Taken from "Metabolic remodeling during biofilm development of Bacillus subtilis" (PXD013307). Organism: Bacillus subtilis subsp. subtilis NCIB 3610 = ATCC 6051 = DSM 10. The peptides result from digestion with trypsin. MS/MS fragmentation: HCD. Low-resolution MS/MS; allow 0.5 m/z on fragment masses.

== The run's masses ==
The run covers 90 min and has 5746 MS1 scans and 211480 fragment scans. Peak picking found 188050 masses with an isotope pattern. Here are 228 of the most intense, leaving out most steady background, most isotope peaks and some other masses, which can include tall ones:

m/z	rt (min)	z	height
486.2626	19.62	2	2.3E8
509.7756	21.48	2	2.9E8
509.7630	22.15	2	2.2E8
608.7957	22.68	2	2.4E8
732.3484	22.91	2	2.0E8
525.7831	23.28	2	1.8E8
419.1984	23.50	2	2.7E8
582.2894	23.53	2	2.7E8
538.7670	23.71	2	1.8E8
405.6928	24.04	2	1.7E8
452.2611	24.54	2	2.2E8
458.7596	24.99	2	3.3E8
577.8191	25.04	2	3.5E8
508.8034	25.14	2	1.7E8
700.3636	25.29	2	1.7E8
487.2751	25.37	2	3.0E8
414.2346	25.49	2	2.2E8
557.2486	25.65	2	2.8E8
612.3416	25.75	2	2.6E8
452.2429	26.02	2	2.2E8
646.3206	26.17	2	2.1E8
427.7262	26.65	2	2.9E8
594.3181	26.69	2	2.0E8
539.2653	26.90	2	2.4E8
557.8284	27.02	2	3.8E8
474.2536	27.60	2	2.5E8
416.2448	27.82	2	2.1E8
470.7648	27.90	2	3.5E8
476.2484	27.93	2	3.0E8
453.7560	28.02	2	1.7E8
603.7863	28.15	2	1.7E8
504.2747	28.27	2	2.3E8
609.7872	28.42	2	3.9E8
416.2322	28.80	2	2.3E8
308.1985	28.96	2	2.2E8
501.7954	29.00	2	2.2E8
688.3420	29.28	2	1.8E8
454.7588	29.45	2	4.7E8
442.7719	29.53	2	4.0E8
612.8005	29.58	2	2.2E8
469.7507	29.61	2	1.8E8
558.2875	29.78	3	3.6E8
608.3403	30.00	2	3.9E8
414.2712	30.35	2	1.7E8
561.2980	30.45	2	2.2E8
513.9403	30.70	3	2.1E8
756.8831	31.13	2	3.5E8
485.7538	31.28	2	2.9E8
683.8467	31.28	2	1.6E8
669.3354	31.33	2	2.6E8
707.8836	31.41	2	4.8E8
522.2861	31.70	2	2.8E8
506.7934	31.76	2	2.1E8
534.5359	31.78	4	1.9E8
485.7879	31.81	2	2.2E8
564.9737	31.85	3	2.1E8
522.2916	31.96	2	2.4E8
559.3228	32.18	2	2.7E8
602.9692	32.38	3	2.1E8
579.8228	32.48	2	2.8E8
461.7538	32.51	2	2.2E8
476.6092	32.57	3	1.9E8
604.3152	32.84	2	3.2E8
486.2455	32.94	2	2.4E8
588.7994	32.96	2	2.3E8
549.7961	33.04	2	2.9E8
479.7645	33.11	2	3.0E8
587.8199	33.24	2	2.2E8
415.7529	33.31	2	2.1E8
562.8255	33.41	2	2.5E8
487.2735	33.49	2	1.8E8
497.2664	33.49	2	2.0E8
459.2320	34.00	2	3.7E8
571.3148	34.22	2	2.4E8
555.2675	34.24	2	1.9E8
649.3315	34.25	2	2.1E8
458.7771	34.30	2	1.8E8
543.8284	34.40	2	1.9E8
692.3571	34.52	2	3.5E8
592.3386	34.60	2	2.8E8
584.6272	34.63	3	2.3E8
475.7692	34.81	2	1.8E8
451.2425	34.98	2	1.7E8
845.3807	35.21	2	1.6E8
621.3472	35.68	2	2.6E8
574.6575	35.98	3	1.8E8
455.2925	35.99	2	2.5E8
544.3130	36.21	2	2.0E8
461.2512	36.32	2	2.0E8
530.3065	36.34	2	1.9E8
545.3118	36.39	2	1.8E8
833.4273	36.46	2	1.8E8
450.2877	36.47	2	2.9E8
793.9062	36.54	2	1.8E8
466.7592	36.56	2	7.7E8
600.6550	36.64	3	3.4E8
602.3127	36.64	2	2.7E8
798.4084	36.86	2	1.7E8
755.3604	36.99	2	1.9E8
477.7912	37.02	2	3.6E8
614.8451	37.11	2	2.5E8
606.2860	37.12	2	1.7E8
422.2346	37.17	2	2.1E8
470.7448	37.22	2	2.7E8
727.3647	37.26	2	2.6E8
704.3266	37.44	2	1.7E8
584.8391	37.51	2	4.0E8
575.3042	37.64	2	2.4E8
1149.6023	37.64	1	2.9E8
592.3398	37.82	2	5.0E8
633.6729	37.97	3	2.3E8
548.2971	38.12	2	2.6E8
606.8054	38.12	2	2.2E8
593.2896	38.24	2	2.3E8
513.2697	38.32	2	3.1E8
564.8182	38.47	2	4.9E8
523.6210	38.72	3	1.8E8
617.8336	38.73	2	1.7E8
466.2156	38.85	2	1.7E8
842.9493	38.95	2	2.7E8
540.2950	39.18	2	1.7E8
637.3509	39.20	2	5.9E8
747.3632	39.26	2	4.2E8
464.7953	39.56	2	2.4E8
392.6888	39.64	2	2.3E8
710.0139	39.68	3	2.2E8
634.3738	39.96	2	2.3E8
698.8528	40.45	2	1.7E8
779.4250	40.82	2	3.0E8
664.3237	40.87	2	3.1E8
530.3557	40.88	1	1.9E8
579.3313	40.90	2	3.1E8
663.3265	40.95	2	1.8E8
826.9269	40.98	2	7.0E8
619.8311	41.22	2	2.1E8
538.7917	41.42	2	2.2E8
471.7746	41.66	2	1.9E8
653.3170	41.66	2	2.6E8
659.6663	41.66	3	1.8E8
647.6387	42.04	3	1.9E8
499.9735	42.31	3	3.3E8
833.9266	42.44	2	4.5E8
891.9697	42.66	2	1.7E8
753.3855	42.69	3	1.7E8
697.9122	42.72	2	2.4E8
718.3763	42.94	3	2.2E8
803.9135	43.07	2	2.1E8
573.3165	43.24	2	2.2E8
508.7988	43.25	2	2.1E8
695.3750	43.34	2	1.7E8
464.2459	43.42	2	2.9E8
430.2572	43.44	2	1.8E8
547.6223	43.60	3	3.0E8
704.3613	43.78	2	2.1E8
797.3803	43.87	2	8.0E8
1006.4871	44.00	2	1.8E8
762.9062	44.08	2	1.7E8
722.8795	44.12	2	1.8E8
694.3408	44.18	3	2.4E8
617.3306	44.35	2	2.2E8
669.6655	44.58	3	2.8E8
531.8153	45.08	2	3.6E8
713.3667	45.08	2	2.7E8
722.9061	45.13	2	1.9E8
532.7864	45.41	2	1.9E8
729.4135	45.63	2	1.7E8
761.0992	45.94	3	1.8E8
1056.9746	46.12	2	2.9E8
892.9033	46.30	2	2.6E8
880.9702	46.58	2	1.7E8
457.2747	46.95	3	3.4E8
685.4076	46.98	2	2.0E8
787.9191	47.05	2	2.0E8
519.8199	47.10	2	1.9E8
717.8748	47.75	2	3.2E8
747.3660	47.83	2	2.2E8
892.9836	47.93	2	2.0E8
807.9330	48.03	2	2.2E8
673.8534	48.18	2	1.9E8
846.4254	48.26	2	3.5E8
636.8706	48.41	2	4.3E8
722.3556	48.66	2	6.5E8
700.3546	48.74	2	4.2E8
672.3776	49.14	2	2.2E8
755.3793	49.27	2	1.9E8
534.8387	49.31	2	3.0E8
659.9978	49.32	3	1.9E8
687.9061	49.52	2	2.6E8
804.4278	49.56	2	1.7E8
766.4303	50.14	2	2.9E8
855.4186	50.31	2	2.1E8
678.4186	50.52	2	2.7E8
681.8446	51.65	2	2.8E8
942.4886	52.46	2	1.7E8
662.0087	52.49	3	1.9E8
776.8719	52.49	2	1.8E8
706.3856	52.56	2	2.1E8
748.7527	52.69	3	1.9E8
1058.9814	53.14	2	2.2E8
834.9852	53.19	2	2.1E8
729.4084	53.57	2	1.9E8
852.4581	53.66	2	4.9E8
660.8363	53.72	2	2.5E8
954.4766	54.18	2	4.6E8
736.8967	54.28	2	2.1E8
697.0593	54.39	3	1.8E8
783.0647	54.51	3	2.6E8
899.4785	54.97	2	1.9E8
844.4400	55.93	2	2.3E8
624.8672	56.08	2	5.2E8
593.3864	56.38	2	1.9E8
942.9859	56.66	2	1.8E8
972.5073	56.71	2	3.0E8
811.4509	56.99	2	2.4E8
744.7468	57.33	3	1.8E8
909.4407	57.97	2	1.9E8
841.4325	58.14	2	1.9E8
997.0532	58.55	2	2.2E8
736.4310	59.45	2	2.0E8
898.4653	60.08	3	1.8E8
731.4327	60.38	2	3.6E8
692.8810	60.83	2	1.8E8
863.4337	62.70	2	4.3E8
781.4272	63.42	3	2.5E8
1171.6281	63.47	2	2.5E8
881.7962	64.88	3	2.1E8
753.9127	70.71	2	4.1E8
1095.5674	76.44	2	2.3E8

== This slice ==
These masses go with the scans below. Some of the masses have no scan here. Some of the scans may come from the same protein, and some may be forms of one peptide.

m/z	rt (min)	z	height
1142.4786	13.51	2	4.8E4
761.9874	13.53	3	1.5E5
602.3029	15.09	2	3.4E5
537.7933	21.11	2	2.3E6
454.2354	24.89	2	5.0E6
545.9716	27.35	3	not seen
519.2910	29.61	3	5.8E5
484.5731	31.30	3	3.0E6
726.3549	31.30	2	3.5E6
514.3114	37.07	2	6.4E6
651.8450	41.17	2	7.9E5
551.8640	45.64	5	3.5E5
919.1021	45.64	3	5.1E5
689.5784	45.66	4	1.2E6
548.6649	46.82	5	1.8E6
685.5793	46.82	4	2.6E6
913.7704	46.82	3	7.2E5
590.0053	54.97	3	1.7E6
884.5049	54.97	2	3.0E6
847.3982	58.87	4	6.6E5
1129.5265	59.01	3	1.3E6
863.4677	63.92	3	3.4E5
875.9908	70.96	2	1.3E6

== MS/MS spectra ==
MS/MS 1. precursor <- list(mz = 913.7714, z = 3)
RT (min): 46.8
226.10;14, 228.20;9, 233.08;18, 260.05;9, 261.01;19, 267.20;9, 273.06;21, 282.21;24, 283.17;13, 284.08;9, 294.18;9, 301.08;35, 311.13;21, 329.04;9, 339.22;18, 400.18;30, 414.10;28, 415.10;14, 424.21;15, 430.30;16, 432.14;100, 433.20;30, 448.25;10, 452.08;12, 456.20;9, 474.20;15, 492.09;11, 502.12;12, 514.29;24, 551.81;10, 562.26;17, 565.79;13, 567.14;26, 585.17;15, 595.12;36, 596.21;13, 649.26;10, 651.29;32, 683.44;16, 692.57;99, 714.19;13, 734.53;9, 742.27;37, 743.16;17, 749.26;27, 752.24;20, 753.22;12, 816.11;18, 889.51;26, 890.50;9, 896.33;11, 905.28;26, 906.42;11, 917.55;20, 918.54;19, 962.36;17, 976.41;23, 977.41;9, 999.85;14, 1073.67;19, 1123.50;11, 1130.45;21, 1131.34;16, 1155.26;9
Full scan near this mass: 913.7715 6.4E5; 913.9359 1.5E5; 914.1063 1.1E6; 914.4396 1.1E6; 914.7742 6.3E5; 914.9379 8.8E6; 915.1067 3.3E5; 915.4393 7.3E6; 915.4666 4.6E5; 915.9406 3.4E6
Fragment annotation: 400.18 (y_3), 514.29 (y_4), 651.29 (y_5), 752.24 (y_6), 976.41 (y_8), 1123.50 (y_9), 562.26 (y_9(2+)), 692.57 (y_11(2+)), 432.14 (b_3), 595.12 (b_4), 742.27 (b_5), 905.28 (b_6), 962.36 (b_7), 1130.45 (b_9), 565.79 (b_9(2+)), 414.10 (b_3-18), 889.51 (y_15(2+) or y_7), 433.20 (b_3 13C), 596.21 (b_4 13C), 743.16 (b_5 13C), 753.22 (y_6 13C), 906.42 (b_6 13C), 977.41 (y_8 13C), 1131.34 (b_9 13C)
Peptide call: MYHYFYGPALIPYFSHTHNPQR
Match confidence: 99%
Source protein: Uncharacterized protein YjdH (yjdH, O31649)

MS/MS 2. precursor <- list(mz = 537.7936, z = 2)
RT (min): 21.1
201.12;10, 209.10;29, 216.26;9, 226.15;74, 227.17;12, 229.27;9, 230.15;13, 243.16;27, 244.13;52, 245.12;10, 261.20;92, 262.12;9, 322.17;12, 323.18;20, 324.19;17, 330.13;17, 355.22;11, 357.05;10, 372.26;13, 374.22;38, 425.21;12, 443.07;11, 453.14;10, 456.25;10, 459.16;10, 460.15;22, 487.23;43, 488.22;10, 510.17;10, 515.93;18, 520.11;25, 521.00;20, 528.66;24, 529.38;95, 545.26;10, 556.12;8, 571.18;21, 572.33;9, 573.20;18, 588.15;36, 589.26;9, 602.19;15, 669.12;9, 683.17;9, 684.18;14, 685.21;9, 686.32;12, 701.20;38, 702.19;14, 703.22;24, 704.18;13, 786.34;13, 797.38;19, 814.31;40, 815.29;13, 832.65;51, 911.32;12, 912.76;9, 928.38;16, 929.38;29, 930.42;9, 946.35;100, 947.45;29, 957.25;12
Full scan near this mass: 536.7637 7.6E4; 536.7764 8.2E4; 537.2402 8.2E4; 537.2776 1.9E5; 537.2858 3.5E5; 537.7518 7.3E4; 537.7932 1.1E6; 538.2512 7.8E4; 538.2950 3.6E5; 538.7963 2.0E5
Fragment annotation: 261.20 (y_2), 374.22 (y_3), 487.23 (y_4), 244.13 (y_4(2+)), 602.19 (y_5), 703.22 (y_6), 832.65 (y_7), 946.35 (y_8), 243.16 (b_2), 372.26 (b_3), 588.15 (b_5), 701.20 (b_6), 814.31 (b_7), 928.38 (b_8), 686.32 (y_6-17), 929.38 (y_8-17), 226.15 (b_2-17), 571.18 (b_5-17), 683.17 (b_6-18), 684.18 (b_6-17), 797.38 (b_7-17), 911.32 (b_8-17), 528.66 (precursor-18(2+)), 488.22 (y_4 13C), 572.33 (b_5-17 13C), 589.26 (b_5 13C), 702.19 (b_6 13C), 704.18 (y_6 13C), 815.29 (b_7 13C), 930.42 (y_8-17 13C), 947.45 (y_8 13C)
Peptide call: KNETDLLNK
Match confidence: 99%
Source protein: HTH-type transcriptional regulator ImmR (immR, P96631)

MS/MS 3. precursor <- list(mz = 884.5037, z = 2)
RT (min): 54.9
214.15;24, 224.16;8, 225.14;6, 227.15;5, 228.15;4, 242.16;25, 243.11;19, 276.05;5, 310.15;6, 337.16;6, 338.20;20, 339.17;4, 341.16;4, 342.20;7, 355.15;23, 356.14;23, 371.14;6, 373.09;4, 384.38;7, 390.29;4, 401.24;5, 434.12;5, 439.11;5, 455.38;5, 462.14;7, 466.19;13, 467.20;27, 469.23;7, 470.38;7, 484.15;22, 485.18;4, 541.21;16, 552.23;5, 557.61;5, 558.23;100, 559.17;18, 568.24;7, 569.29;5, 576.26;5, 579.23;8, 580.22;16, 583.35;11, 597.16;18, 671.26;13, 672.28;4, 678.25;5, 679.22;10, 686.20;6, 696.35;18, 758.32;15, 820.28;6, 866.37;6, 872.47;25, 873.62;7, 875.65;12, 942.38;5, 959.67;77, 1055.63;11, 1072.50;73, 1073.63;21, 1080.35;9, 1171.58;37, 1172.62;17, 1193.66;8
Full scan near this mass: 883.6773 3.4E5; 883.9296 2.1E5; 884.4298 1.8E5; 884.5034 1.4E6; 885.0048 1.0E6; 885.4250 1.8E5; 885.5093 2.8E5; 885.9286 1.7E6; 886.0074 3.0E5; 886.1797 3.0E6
Fragment annotation: 276.05 (y_2), 558.23 (y_5), 671.26 (y_6), 758.32 (y_7), 872.47 (y_8), 1072.50 (y_10), 1171.58 (y_11), 242.16 (b_2), 355.15 (b_3), 484.15 (b_4), 597.16 (b_5), 696.35 (b_6), 373.09 (y_3-17), 541.21 (y_5-17), 942.38 (y_9-17), 224.16 (b_2-18), 337.16 (b_3-18), 338.20 (b_3-17), 466.19 (b_4-18), 467.20 (b_4-17), 579.23 (b_5-18), 580.22 (b_5-17), 678.25 (b_6-18), 679.22 (b_6-17), 1193.66 (b_11-17), 214.15 (a_2), 875.65 (precursor-18(2+)), 485.18 (b_4 13C), 559.17 (y_5 13C), 672.28 (y_6 13C), 873.62 (y_8 13C), 1073.63 (y_10 13C), 1172.62 (y_11 13C)
Peptide call: QLLELVLSNSIPANTR
Match confidence: 99%
Source protein: Uncharacterized protein YxiF (yxiF, P42298)

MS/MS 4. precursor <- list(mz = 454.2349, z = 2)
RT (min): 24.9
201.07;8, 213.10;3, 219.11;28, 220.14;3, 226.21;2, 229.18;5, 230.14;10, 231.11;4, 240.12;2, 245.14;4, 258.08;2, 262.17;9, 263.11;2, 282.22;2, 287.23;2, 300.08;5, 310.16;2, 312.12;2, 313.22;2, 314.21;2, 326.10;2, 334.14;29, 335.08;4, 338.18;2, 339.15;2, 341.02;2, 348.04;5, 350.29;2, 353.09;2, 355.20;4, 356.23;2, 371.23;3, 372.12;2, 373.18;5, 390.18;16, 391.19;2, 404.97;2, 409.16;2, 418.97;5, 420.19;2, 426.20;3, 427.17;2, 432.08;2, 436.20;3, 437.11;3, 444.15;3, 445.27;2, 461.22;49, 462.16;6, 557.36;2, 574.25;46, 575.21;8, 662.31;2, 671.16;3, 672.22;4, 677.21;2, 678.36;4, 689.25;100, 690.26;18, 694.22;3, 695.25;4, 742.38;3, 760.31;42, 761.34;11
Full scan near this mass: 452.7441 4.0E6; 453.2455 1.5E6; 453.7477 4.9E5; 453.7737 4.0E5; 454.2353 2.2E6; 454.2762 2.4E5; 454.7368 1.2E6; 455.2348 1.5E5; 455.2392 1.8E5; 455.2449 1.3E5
Fragment annotation: 262.17 (y_2), 390.18 (y_3), 461.22 (y_4), 574.25 (y_5), 689.25 (y_6), 760.31 (y_7), 219.11 (b_2), 334.14 (b_3), 245.14 (y_2-17), 373.18 (y_3-17), 444.15 (y_4-17), 742.38 (y_7-18), 201.07 (b_2-18), 391.19 (y_3 13C), 462.16 (y_4 13C), 575.21 (y_5 13C), 690.26 (y_6 13C), 761.34 (y_7 13C)
Peptide call: FADLAQSR
Match confidence: 99%
Source protein: Uncharacterized protein YxiF (yxiF, P42298)

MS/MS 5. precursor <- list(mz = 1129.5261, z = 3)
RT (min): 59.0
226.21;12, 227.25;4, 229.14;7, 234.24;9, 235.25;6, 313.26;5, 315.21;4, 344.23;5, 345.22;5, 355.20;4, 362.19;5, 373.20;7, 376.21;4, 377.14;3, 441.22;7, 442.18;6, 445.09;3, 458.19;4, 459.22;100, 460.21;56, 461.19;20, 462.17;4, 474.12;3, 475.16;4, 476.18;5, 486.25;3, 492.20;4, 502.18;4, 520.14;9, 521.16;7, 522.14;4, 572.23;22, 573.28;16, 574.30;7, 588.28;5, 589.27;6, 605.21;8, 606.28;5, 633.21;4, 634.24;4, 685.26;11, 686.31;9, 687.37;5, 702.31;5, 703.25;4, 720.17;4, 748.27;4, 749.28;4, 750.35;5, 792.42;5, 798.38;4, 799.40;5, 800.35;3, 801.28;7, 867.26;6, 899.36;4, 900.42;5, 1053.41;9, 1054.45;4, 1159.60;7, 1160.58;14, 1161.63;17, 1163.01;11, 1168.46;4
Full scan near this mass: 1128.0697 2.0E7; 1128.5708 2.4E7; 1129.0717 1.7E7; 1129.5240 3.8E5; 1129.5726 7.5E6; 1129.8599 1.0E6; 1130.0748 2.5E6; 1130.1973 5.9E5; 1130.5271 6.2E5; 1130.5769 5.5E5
Fragment annotation: 476.18 (y_4), 605.21 (y_5), 720.17 (y_6), 867.26 (y_7), 1053.41 (y_9), 1168.46 (y_10), 899.36 (b_8), 459.22 (y_4-17), 702.31 (y_6-18), 1054.45 (y_9 13C)
Peptide call: TINEAIQELKDEDTLLFMNDGEFDEETAR
Match confidence: 90%
Source protein: HTH-type transcriptional regulator ImmR (immR, P96631)

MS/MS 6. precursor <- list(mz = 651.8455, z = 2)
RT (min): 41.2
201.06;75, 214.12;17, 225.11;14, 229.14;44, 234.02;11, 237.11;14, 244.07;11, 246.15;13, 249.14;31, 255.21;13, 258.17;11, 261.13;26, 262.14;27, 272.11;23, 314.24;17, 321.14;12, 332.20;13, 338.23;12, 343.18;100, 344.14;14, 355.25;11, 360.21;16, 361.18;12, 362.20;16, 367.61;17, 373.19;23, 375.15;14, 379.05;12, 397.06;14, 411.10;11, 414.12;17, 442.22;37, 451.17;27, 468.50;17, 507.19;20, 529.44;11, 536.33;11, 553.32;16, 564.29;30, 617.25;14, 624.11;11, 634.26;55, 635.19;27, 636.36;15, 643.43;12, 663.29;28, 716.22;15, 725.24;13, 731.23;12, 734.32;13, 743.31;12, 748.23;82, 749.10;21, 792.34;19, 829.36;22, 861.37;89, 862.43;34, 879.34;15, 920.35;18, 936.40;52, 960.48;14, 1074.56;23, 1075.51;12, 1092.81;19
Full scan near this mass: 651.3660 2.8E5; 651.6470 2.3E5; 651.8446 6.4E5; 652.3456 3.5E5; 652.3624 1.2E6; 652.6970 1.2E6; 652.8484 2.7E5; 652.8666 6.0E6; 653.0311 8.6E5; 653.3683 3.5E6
Fragment annotation: 272.11 (y_2), 373.19 (y_3), 634.26 (y_6), 748.23 (y_7), 861.37 (y_8), 960.48 (y_9), 1074.56 (y_10), 229.14 (b_2), 343.18 (b_3), 442.22 (b_4), 617.25 (y_6-17), 201.06 (a_2), 414.12 (a_4), 635.19 (y_6 13C), 749.10 (y_7 13C), 862.43 (y_8 13C), 1075.51 (y_10 13C)
Peptide call: DINVINGGFTPR
Match confidence: 99%
Source protein: Uncharacterized protein YjdH (yjdH, O31649)

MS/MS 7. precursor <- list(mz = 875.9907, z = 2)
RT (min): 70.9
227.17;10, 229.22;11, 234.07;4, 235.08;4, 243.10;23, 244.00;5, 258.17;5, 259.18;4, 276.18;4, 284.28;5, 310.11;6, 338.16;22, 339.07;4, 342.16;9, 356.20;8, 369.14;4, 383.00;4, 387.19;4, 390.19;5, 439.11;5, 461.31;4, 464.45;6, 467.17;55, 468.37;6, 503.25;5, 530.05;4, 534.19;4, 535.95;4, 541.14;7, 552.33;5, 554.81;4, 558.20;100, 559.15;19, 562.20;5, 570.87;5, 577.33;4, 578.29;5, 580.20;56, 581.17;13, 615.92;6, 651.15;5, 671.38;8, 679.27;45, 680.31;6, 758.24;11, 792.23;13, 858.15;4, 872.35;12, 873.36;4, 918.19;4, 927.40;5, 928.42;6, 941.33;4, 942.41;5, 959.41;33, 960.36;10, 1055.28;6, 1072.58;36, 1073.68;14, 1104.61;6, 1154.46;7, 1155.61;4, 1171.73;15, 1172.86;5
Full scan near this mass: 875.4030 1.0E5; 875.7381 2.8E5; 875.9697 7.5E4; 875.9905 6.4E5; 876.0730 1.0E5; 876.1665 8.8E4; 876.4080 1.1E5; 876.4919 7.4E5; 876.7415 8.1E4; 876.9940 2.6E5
Against scan 3, this peptide measures about 17.03 Da lighter. Recurring here: that scan's y_2, y_5, y_6, y_7, y_8, y_10 and y_11. Moved by the same mass: scan 3's b_3 to 338.16, b_4 to 467.17, b_5 to 580.20, b_6 to 679.27.
Fragment annotation: 276.18 (y_2), 390.19 (y_3), 461.31 (y_4), 558.20 (y_5), 671.38 (y_6), 758.24 (y_7), 872.35 (y_8), 959.41 (y_9), 1072.58 (y_10), 1171.73 (y_11), 338.16 (b_3), 467.17 (b_4), 580.20 (b_5), 679.27 (b_6), 792.23 (b_7), 258.17 (y_2-18), 541.14 (y_5-17), 941.33 (y_9-18), 942.41 (y_9-17), 1154.46 (y_11-17), 562.20 (b_5-18), 310.11 (a_3), 439.11 (a_4), 552.33 (a_5), 468.37 (b_4 13C), 559.15 (y_5 13C), 581.17 (b_5 13C), 680.31 (b_6 13C), 873.36 (y_8 13C), 960.36 (y_9 13C), 1073.68 (y_10 13C), 1155.61 (y_11-17 13C), 1172.86 (y_11 13C)
Peptide call: (-17.03)-QLLELVLSNSIPANTR
Match confidence: 99%
Source protein: Uncharacterized protein YxiF (yxiF, P42298)

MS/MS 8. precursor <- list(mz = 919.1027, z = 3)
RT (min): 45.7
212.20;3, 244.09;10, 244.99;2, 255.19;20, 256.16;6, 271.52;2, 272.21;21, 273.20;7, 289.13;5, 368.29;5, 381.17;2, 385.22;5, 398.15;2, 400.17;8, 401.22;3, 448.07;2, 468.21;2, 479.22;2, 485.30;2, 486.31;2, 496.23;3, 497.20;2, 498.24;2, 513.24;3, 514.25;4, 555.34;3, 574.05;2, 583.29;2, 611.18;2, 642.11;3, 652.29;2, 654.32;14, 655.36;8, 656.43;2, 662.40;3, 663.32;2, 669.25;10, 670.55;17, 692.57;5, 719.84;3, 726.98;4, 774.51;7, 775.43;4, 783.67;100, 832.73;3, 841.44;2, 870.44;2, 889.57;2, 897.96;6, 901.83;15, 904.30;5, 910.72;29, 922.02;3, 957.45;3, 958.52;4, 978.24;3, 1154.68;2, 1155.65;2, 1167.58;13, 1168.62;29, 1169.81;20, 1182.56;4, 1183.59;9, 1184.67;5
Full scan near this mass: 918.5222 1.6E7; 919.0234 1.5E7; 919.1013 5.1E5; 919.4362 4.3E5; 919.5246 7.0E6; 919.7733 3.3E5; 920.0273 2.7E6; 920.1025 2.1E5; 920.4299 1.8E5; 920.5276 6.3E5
Against scan 1, this peptide measures about 15.99 Da heavier. Shared peaks include that scan's y_3, y_4 and y_11(2+). Moved by the same mass: that scan's b_3 to 448.07, b_7 to 978.24.
Fragment annotation: 400.17 (y_3), 514.25 (y_4), 692.57 (y_11(2+)), 448.07 (b_3), 978.24 (b_7), 496.23 (y_4-18), 958.52 (y_8-18), 401.22 (y_3 13C)
Peptide call: M(+15.99)YHYFYGPALIPYFSHTHNPQR
Match confidence: 90%
Source protein: Uncharacterized protein YjdH (yjdH, O31649)

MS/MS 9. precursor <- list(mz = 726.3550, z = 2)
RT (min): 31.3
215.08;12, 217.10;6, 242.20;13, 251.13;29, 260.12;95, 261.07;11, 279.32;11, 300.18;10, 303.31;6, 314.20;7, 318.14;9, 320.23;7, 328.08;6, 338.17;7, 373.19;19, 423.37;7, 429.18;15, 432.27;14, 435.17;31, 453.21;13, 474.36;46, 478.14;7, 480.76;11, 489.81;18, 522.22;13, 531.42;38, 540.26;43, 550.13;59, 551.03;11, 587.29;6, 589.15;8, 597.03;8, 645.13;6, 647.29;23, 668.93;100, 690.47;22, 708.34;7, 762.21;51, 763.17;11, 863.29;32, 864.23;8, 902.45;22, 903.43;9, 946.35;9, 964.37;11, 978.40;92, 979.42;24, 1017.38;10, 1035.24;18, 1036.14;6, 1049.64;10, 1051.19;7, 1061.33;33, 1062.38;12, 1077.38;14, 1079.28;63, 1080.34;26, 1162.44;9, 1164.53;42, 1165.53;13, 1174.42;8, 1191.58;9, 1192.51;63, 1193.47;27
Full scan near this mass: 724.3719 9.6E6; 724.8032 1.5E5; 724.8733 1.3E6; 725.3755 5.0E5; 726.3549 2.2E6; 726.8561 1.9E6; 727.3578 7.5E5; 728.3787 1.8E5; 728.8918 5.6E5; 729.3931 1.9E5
Fragment annotation: 260.12 (y_2), 373.19 (y_3), 474.36 (y_4), 690.47 (y_6), 902.45 (y_8), 1017.38 (y_9), 587.29 (y_10(2+)), 668.93 (y_11(2+)), 435.17 (b_3), 550.13 (b_4), 647.29 (b_5), 762.21 (b_6), 863.29 (b_7), 432.27 (b_7(2+)), 978.40 (b_8), 489.81 (b_8(2+)), 1079.28 (b_9), 540.26 (b_9(2+)), 1192.51 (b_10), 242.20 (y_2-18), 1061.33 (b_9-18), 1174.42 (b_10-18), 251.13 (a_2), 522.22 (a_4), 551.03 (b_4 13C), 763.17 (b_6 13C), 864.23 (b_7 13C), 903.43 (y_8 13C), 979.42 (b_8 13C), 1080.34 (b_9 13C), 1193.47 (b_10 13C)
Peptide call: DYRDPDTDTLLK
Match confidence: 99%
Source protein: HTH-type transcriptional regulator ImmR (immR, P96631)

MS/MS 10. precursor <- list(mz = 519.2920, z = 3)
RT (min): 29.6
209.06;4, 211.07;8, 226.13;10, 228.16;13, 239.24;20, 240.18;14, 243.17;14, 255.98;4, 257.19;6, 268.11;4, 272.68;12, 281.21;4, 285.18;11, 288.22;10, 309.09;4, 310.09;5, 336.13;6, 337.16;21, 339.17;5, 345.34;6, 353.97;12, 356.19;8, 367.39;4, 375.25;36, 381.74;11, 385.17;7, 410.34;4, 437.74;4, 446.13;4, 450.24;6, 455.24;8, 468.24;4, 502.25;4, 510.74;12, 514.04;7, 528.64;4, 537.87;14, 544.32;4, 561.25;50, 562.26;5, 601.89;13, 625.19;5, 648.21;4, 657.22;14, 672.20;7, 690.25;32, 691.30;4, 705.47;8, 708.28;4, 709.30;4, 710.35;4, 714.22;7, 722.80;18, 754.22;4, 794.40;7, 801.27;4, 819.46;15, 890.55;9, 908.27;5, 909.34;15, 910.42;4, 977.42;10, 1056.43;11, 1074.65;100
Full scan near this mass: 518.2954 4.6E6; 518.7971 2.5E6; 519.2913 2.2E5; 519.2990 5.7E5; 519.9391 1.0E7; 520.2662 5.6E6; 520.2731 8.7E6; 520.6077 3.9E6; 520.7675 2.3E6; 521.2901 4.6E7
Fragment annotation: none made
Peptide call: unidentified

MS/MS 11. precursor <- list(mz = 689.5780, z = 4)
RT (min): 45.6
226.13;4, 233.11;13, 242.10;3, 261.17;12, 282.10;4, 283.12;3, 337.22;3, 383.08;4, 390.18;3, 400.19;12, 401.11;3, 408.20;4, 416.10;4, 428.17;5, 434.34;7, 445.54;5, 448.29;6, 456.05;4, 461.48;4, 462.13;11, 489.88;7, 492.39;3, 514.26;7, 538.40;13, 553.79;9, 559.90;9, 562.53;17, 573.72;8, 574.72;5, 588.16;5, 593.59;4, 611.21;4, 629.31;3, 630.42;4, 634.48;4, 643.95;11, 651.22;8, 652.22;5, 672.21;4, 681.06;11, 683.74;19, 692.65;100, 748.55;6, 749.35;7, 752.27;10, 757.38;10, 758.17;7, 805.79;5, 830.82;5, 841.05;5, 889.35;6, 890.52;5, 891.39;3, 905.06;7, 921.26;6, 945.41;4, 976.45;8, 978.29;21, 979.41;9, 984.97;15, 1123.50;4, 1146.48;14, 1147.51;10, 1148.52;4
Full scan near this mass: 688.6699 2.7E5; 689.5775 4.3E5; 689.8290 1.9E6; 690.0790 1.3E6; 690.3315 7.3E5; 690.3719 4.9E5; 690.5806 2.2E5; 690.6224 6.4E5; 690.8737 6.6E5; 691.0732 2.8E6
Same neutral mass as scan 8, in a different charge state and at about the same time. The peaks in common include scan 8's b_3, b_7, y_3, y_4 and y_11(2+).
Fragment annotation: 400.19 (y_3), 514.26 (y_4), 651.22 (y_5), 752.27 (y_6), 976.45 (y_8), 1123.50 (y_9), 562.53 (y_9(2+)), 643.95 (y_10(2+)), 692.65 (y_11(2+)), 462.13 (y_11(3+)), 841.05 (y_14(2+)), 448.29 (b_3), 611.21 (b_4), 921.26 (b_6), 978.29 (b_7), 538.40 (b_8(2+)), 1146.48 (b_9), 573.72 (b_9(2+)), 683.74 (y_11-17(2+) or y_11-18(2+)), 401.11 (y_3 13C), 979.41 (b_7 13C), 1147.51 (b_9 13C)
Peptide call: M(+15.99)YHYFYGPALIPYFSHTHNPQR
Match confidence: 99%
Source protein: Uncharacterized protein YjdH (yjdH, O31649)

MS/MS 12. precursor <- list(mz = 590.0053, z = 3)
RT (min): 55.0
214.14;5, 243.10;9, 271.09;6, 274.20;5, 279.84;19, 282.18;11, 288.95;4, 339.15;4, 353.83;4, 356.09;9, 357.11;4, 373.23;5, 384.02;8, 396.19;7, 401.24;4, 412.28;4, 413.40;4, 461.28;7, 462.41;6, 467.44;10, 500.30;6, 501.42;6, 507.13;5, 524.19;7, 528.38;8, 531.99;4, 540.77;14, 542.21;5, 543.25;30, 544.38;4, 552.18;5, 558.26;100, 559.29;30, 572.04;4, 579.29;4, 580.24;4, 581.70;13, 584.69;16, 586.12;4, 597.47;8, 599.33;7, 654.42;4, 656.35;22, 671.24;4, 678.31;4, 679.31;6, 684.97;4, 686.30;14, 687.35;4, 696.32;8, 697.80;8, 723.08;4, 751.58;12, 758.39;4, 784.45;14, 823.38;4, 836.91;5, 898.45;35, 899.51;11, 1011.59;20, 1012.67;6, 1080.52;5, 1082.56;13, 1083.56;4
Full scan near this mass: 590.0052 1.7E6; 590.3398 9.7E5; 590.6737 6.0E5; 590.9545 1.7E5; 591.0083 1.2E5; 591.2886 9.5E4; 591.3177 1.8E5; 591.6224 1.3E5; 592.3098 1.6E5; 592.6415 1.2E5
The same neutral mass as scan 3, in a different charge state and at about the same time. Shared peaks include scan 3's b_5, b_6, y_5, y_6 and y_7.
Fragment annotation: 461.28 (y_4), 558.26 (y_5), 279.84 (y_5(2+)), 671.24 (y_6), 758.39 (y_7), 597.47 (b_5), 696.32 (b_6), 373.23 (y_3-17), 214.14 (a_2), 540.77 (b_10-18(2+) or b_10-17(2+)), 559.29 (y_5 13C)
Peptide call: QLLELVLSNSIPANTR
Match confidence: 90%
Source protein: Uncharacterized protein YxiF (yxiF, P42298)

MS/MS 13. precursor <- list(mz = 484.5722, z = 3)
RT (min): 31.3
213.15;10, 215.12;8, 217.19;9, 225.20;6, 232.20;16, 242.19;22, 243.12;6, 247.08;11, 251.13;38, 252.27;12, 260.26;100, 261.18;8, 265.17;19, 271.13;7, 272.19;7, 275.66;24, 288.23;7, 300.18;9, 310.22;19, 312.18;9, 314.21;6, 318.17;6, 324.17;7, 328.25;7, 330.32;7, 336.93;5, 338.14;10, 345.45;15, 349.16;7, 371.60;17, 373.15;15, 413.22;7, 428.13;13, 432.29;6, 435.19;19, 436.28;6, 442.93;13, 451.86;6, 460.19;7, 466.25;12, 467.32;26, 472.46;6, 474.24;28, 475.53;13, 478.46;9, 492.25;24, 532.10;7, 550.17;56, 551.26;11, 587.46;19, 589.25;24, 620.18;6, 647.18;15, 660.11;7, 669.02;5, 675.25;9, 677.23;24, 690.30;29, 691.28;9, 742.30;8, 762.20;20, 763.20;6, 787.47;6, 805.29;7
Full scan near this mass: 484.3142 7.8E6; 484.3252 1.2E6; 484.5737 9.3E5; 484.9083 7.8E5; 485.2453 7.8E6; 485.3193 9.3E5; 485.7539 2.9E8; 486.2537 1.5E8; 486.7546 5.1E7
Same neutral mass as scan 9, at another charge and at about the same time. The peaks in common include scan 9's b_5, b_6, b_7(2+), y_2, y_3, y_4, y_6 and y_10(2+).
Fragment annotation: 260.26 (y_2), 373.15 (y_3), 474.24 (y_4), 589.25 (y_5), 690.30 (y_6), 805.29 (y_7), 451.86 (y_8(2+)), 587.46 (y_10(2+)), 435.19 (b_3), 550.17 (b_4), 275.66 (b_4(2+)), 647.18 (b_5), 324.17 (b_5(2+)), 762.20 (b_6), 432.29 (b_7(2+)), 532.10 (b_4-18), 251.13 (a_2), 436.28 (b_3 13C), 551.26 (b_4 13C), 691.28 (y_6 13C), 763.20 (b_6 13C)
Peptide call: DYRDPDTDTLLK
Match confidence: 99%
Source protein: HTH-type transcriptional regulator ImmR (immR, P96631)

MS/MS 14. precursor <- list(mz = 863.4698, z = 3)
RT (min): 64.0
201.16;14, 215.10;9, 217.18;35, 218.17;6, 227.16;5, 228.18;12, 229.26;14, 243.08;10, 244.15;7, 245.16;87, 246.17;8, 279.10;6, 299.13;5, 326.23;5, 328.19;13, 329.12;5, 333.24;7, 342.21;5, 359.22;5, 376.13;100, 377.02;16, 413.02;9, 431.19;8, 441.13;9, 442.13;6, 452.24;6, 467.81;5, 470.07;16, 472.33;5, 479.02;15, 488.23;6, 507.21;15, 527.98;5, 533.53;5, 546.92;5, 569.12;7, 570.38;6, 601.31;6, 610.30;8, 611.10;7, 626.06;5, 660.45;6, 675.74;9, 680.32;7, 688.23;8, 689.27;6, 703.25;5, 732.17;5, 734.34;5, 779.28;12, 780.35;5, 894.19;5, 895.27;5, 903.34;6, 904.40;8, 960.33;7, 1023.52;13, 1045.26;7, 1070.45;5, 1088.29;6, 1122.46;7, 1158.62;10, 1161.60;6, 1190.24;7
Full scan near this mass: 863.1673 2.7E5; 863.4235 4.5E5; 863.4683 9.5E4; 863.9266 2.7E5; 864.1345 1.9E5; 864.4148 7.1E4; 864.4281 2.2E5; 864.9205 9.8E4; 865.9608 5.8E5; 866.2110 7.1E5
Fragment annotation: none made
Peptide call: unknown

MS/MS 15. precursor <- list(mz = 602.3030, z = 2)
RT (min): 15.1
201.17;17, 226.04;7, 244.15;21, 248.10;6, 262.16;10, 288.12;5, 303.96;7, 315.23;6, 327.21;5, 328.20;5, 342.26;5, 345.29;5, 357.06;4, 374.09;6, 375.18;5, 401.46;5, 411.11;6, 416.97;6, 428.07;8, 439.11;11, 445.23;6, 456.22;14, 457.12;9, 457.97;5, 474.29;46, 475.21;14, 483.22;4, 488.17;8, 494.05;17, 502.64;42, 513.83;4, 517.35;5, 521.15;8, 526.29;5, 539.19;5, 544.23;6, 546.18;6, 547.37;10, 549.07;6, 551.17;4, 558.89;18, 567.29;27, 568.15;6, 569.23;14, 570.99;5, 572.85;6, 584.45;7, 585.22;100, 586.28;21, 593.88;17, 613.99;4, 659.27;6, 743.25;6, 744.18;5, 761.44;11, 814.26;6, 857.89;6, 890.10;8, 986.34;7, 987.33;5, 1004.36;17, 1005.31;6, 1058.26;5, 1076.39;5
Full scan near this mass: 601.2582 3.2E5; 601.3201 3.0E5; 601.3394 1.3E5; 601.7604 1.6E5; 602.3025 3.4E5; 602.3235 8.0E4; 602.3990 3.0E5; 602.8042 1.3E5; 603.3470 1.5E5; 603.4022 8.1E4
Fragment annotation: 262.16 (y_2), 546.18 (y_4), 659.27 (y_5), 502.64 (y_8(2+)), 201.17 (b_2), 315.23 (b_3), 814.26 (b_7), 244.15 (y_2-18)
Peptide call: AENETLRQDK
Match confidence: 95%
Source protein: Uncharacterized membrane protein YttA (yttA, Q795Q5)

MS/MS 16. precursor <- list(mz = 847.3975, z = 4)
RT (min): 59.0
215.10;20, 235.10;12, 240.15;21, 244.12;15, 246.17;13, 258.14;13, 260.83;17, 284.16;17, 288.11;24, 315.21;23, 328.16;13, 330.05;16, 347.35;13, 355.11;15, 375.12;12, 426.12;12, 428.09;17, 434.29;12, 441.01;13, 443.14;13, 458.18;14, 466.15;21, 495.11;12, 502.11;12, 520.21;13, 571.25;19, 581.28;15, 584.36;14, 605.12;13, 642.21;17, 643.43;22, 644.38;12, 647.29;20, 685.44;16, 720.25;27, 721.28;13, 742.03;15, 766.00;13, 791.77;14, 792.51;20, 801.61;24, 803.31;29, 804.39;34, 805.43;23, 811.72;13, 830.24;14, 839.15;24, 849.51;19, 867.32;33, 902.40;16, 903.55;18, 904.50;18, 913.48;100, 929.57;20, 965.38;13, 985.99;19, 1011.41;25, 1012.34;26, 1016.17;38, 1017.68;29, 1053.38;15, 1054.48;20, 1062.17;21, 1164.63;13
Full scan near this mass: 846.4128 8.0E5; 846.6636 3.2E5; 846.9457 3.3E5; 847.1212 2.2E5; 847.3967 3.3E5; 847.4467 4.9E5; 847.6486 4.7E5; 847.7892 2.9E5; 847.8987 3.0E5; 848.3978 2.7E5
Same neutral mass as scan 5, in a different charge state and at about the same time. The peaks in common include that scan's y_5, y_6, y_7 and y_9.
Fragment annotation: 246.17 (y_2), 347.35 (y_3), 605.12 (y_5), 720.25 (y_6), 867.32 (y_7), 434.29 (y_7(2+)), 1053.38 (y_9), 830.24 (y_21(3+)), 215.10 (b_2), 458.18 (b_4), 642.21 (b_6), 1012.34 (b_9), 913.48 (b_16(2+)), 721.28 (y_6 13C)
Peptide call: TINEAIQELKDEDTLLFMNDGEFDEETAR
Match confidence: 99%
Source protein: HTH-type transcriptional regulator ImmR (immR, P96631)

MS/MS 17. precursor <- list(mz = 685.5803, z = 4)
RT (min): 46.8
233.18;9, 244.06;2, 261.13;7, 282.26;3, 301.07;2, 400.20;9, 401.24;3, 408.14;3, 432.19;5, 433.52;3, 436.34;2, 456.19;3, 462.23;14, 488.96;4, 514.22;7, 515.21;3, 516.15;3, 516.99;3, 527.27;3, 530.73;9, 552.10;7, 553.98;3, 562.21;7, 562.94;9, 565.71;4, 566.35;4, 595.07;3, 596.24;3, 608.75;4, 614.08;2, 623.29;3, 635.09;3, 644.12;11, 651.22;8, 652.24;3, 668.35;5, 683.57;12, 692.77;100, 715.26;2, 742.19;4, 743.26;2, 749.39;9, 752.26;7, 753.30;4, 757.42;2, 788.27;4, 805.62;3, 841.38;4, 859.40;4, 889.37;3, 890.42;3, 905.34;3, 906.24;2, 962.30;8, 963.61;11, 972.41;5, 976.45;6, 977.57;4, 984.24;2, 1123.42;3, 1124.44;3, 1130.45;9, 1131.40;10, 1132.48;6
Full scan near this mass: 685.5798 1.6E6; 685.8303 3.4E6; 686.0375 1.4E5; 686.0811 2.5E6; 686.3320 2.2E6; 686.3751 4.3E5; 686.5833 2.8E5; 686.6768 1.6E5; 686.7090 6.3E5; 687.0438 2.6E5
Same neutral mass as scan 1, at another charge and at about the same time. Recurring here: that scan's b_9(2+), y_3, y_4, y_5, y_6, y_8, y_9 and y_11(2+).
Fragment annotation: 400.20 (y_3), 514.22 (y_4), 651.22 (y_5), 752.26 (y_6), 889.37 (y_7), 976.45 (y_8), 1123.42 (y_9), 644.12 (y_10(2+)), 692.77 (y_11(2+)), 462.23 (y_11(3+)), 432.19 (b_3), 742.19 (b_5), 905.34 (b_6), 962.30 (b_7), 1130.45 (b_9), 565.71 (b_9(2+)), 683.57 (y_11-18(2+)), 401.24 (y_3 13C), 515.21 (y_4 13C), 652.24 (y_5 13C), 743.26 (b_5 13C), 753.30 (y_6 13C), 977.57 (y_8 13C)
Peptide call: MYHYFYGPALIPYFSHTHNPQR
Match confidence: 99%
Source protein: Uncharacterized protein YjdH (yjdH, O31649)

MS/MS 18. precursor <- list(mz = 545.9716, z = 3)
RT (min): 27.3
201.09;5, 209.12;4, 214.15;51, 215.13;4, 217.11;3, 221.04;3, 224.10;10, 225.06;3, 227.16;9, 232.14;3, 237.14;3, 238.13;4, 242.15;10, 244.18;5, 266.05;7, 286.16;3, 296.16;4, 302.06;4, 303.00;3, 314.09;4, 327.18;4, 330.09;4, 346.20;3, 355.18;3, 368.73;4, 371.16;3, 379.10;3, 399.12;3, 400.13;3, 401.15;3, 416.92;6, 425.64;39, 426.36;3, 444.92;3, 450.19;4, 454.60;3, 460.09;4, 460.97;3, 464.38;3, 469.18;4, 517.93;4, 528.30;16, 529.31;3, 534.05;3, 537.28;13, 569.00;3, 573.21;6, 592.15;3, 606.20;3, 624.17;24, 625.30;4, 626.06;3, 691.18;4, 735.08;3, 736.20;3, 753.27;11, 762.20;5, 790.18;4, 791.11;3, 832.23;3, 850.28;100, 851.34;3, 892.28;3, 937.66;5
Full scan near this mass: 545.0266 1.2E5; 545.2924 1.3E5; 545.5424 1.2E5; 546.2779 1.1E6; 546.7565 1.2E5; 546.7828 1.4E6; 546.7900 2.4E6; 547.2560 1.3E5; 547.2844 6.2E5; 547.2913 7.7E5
Fragment annotation: none made
Peptide call: no confident match

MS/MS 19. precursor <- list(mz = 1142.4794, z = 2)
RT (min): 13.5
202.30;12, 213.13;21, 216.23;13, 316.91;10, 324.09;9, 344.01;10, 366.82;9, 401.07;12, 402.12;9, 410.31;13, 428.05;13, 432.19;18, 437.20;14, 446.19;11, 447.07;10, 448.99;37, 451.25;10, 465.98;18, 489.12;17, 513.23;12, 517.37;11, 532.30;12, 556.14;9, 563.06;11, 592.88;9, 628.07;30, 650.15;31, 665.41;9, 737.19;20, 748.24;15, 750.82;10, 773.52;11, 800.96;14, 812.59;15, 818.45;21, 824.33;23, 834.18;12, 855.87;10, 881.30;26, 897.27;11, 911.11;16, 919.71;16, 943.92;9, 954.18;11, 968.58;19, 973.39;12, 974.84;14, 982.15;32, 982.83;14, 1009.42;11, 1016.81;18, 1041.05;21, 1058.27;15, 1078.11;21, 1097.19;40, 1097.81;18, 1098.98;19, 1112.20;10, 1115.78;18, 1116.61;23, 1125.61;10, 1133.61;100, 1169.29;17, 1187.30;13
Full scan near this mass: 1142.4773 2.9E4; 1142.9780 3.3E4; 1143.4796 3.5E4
Fragment annotation: 448.99 (y_4), 563.06 (y_5), 650.15 (y_6), 737.19 (y_7), 824.33 (y_8), 881.30 (y_9), 982.15 (y_10), 1097.19 (y_11), 1078.11 (y_21(2+)), 834.18 (b_8), 1058.27 (b_10), 1187.30 (b_11), 1169.29 (b_11-18), 1133.61 (precursor-18(2+))
Peptide call: ETESQTASSHEDTGSSSNNTSK
Match confidence: 99%
Source protein: Uncharacterized membrane protein YttA (yttA, Q795Q5)

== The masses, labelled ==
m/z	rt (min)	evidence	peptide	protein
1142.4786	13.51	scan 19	ETESQTASSHEDTGSSSNNTSK	yttA
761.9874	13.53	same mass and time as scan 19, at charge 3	ETESQTASSHEDTGSSSNNTSK	yttA
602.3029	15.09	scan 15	AENETLRQDK	yttA
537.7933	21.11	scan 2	KNETDLLNK	immR
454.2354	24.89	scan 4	FADLAQSR	yxiF
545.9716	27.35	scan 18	no label	-
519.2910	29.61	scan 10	no label	-
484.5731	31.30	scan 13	DYRDPDTDTLLK	immR
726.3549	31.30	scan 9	DYRDPDTDTLLK	immR
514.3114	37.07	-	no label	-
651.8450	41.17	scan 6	DINVINGGFTPR	yjdH
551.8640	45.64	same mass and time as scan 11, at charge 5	M(+15.99)YHYFYGPALIPYFSHTHNPQR	yjdH
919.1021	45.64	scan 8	M(+15.99)YHYFYGPALIPYFSHTHNPQR	yjdH
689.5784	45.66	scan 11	M(+15.99)YHYFYGPALIPYFSHTHNPQR	yjdH
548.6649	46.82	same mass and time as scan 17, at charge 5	MYHYFYGPALIPYFSHTHNPQR	yjdH
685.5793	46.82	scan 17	MYHYFYGPALIPYFSHTHNPQR	yjdH
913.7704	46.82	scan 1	MYHYFYGPALIPYFSHTHNPQR	yjdH
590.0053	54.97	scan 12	QLLELVLSNSIPANTR	yxiF
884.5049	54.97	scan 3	QLLELVLSNSIPANTR	yxiF
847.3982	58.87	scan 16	TINEAIQELKDEDTLLFMNDGEFDEETAR	immR
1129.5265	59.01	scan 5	TINEAIQELKDEDTLLFMNDGEFDEETAR	immR
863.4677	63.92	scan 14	no label	-
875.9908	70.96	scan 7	(-17.03)-QLLELVLSNSIPANTR	yxiF

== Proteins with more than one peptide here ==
- Scans 1, 6, 8, 11 and 17: 2 peptides of Uncharacterized protein YjdH (yjdH, O31649). These scans cover residues 1-22 and 80-91 of its 131 residues.
- Scans 2, 5, 9, 13 and 16: 3 peptides of HTH-type transcriptional regulator ImmR (immR, P96631). These scans cover residues 38-49 and 70-107 of its 127 residues.
- Scans 3, 4, 7 and 12: 2 peptides of Uncharacterized protein YxiF (yxiF, P42298). These scans cover residues 37-60 of its 156 residues.
- Scans 15 and 19: 2 peptides of Uncharacterized membrane protein YttA (yttA, Q795Q5). These scans cover residues 152-161 and 170-191 of its 248 residues.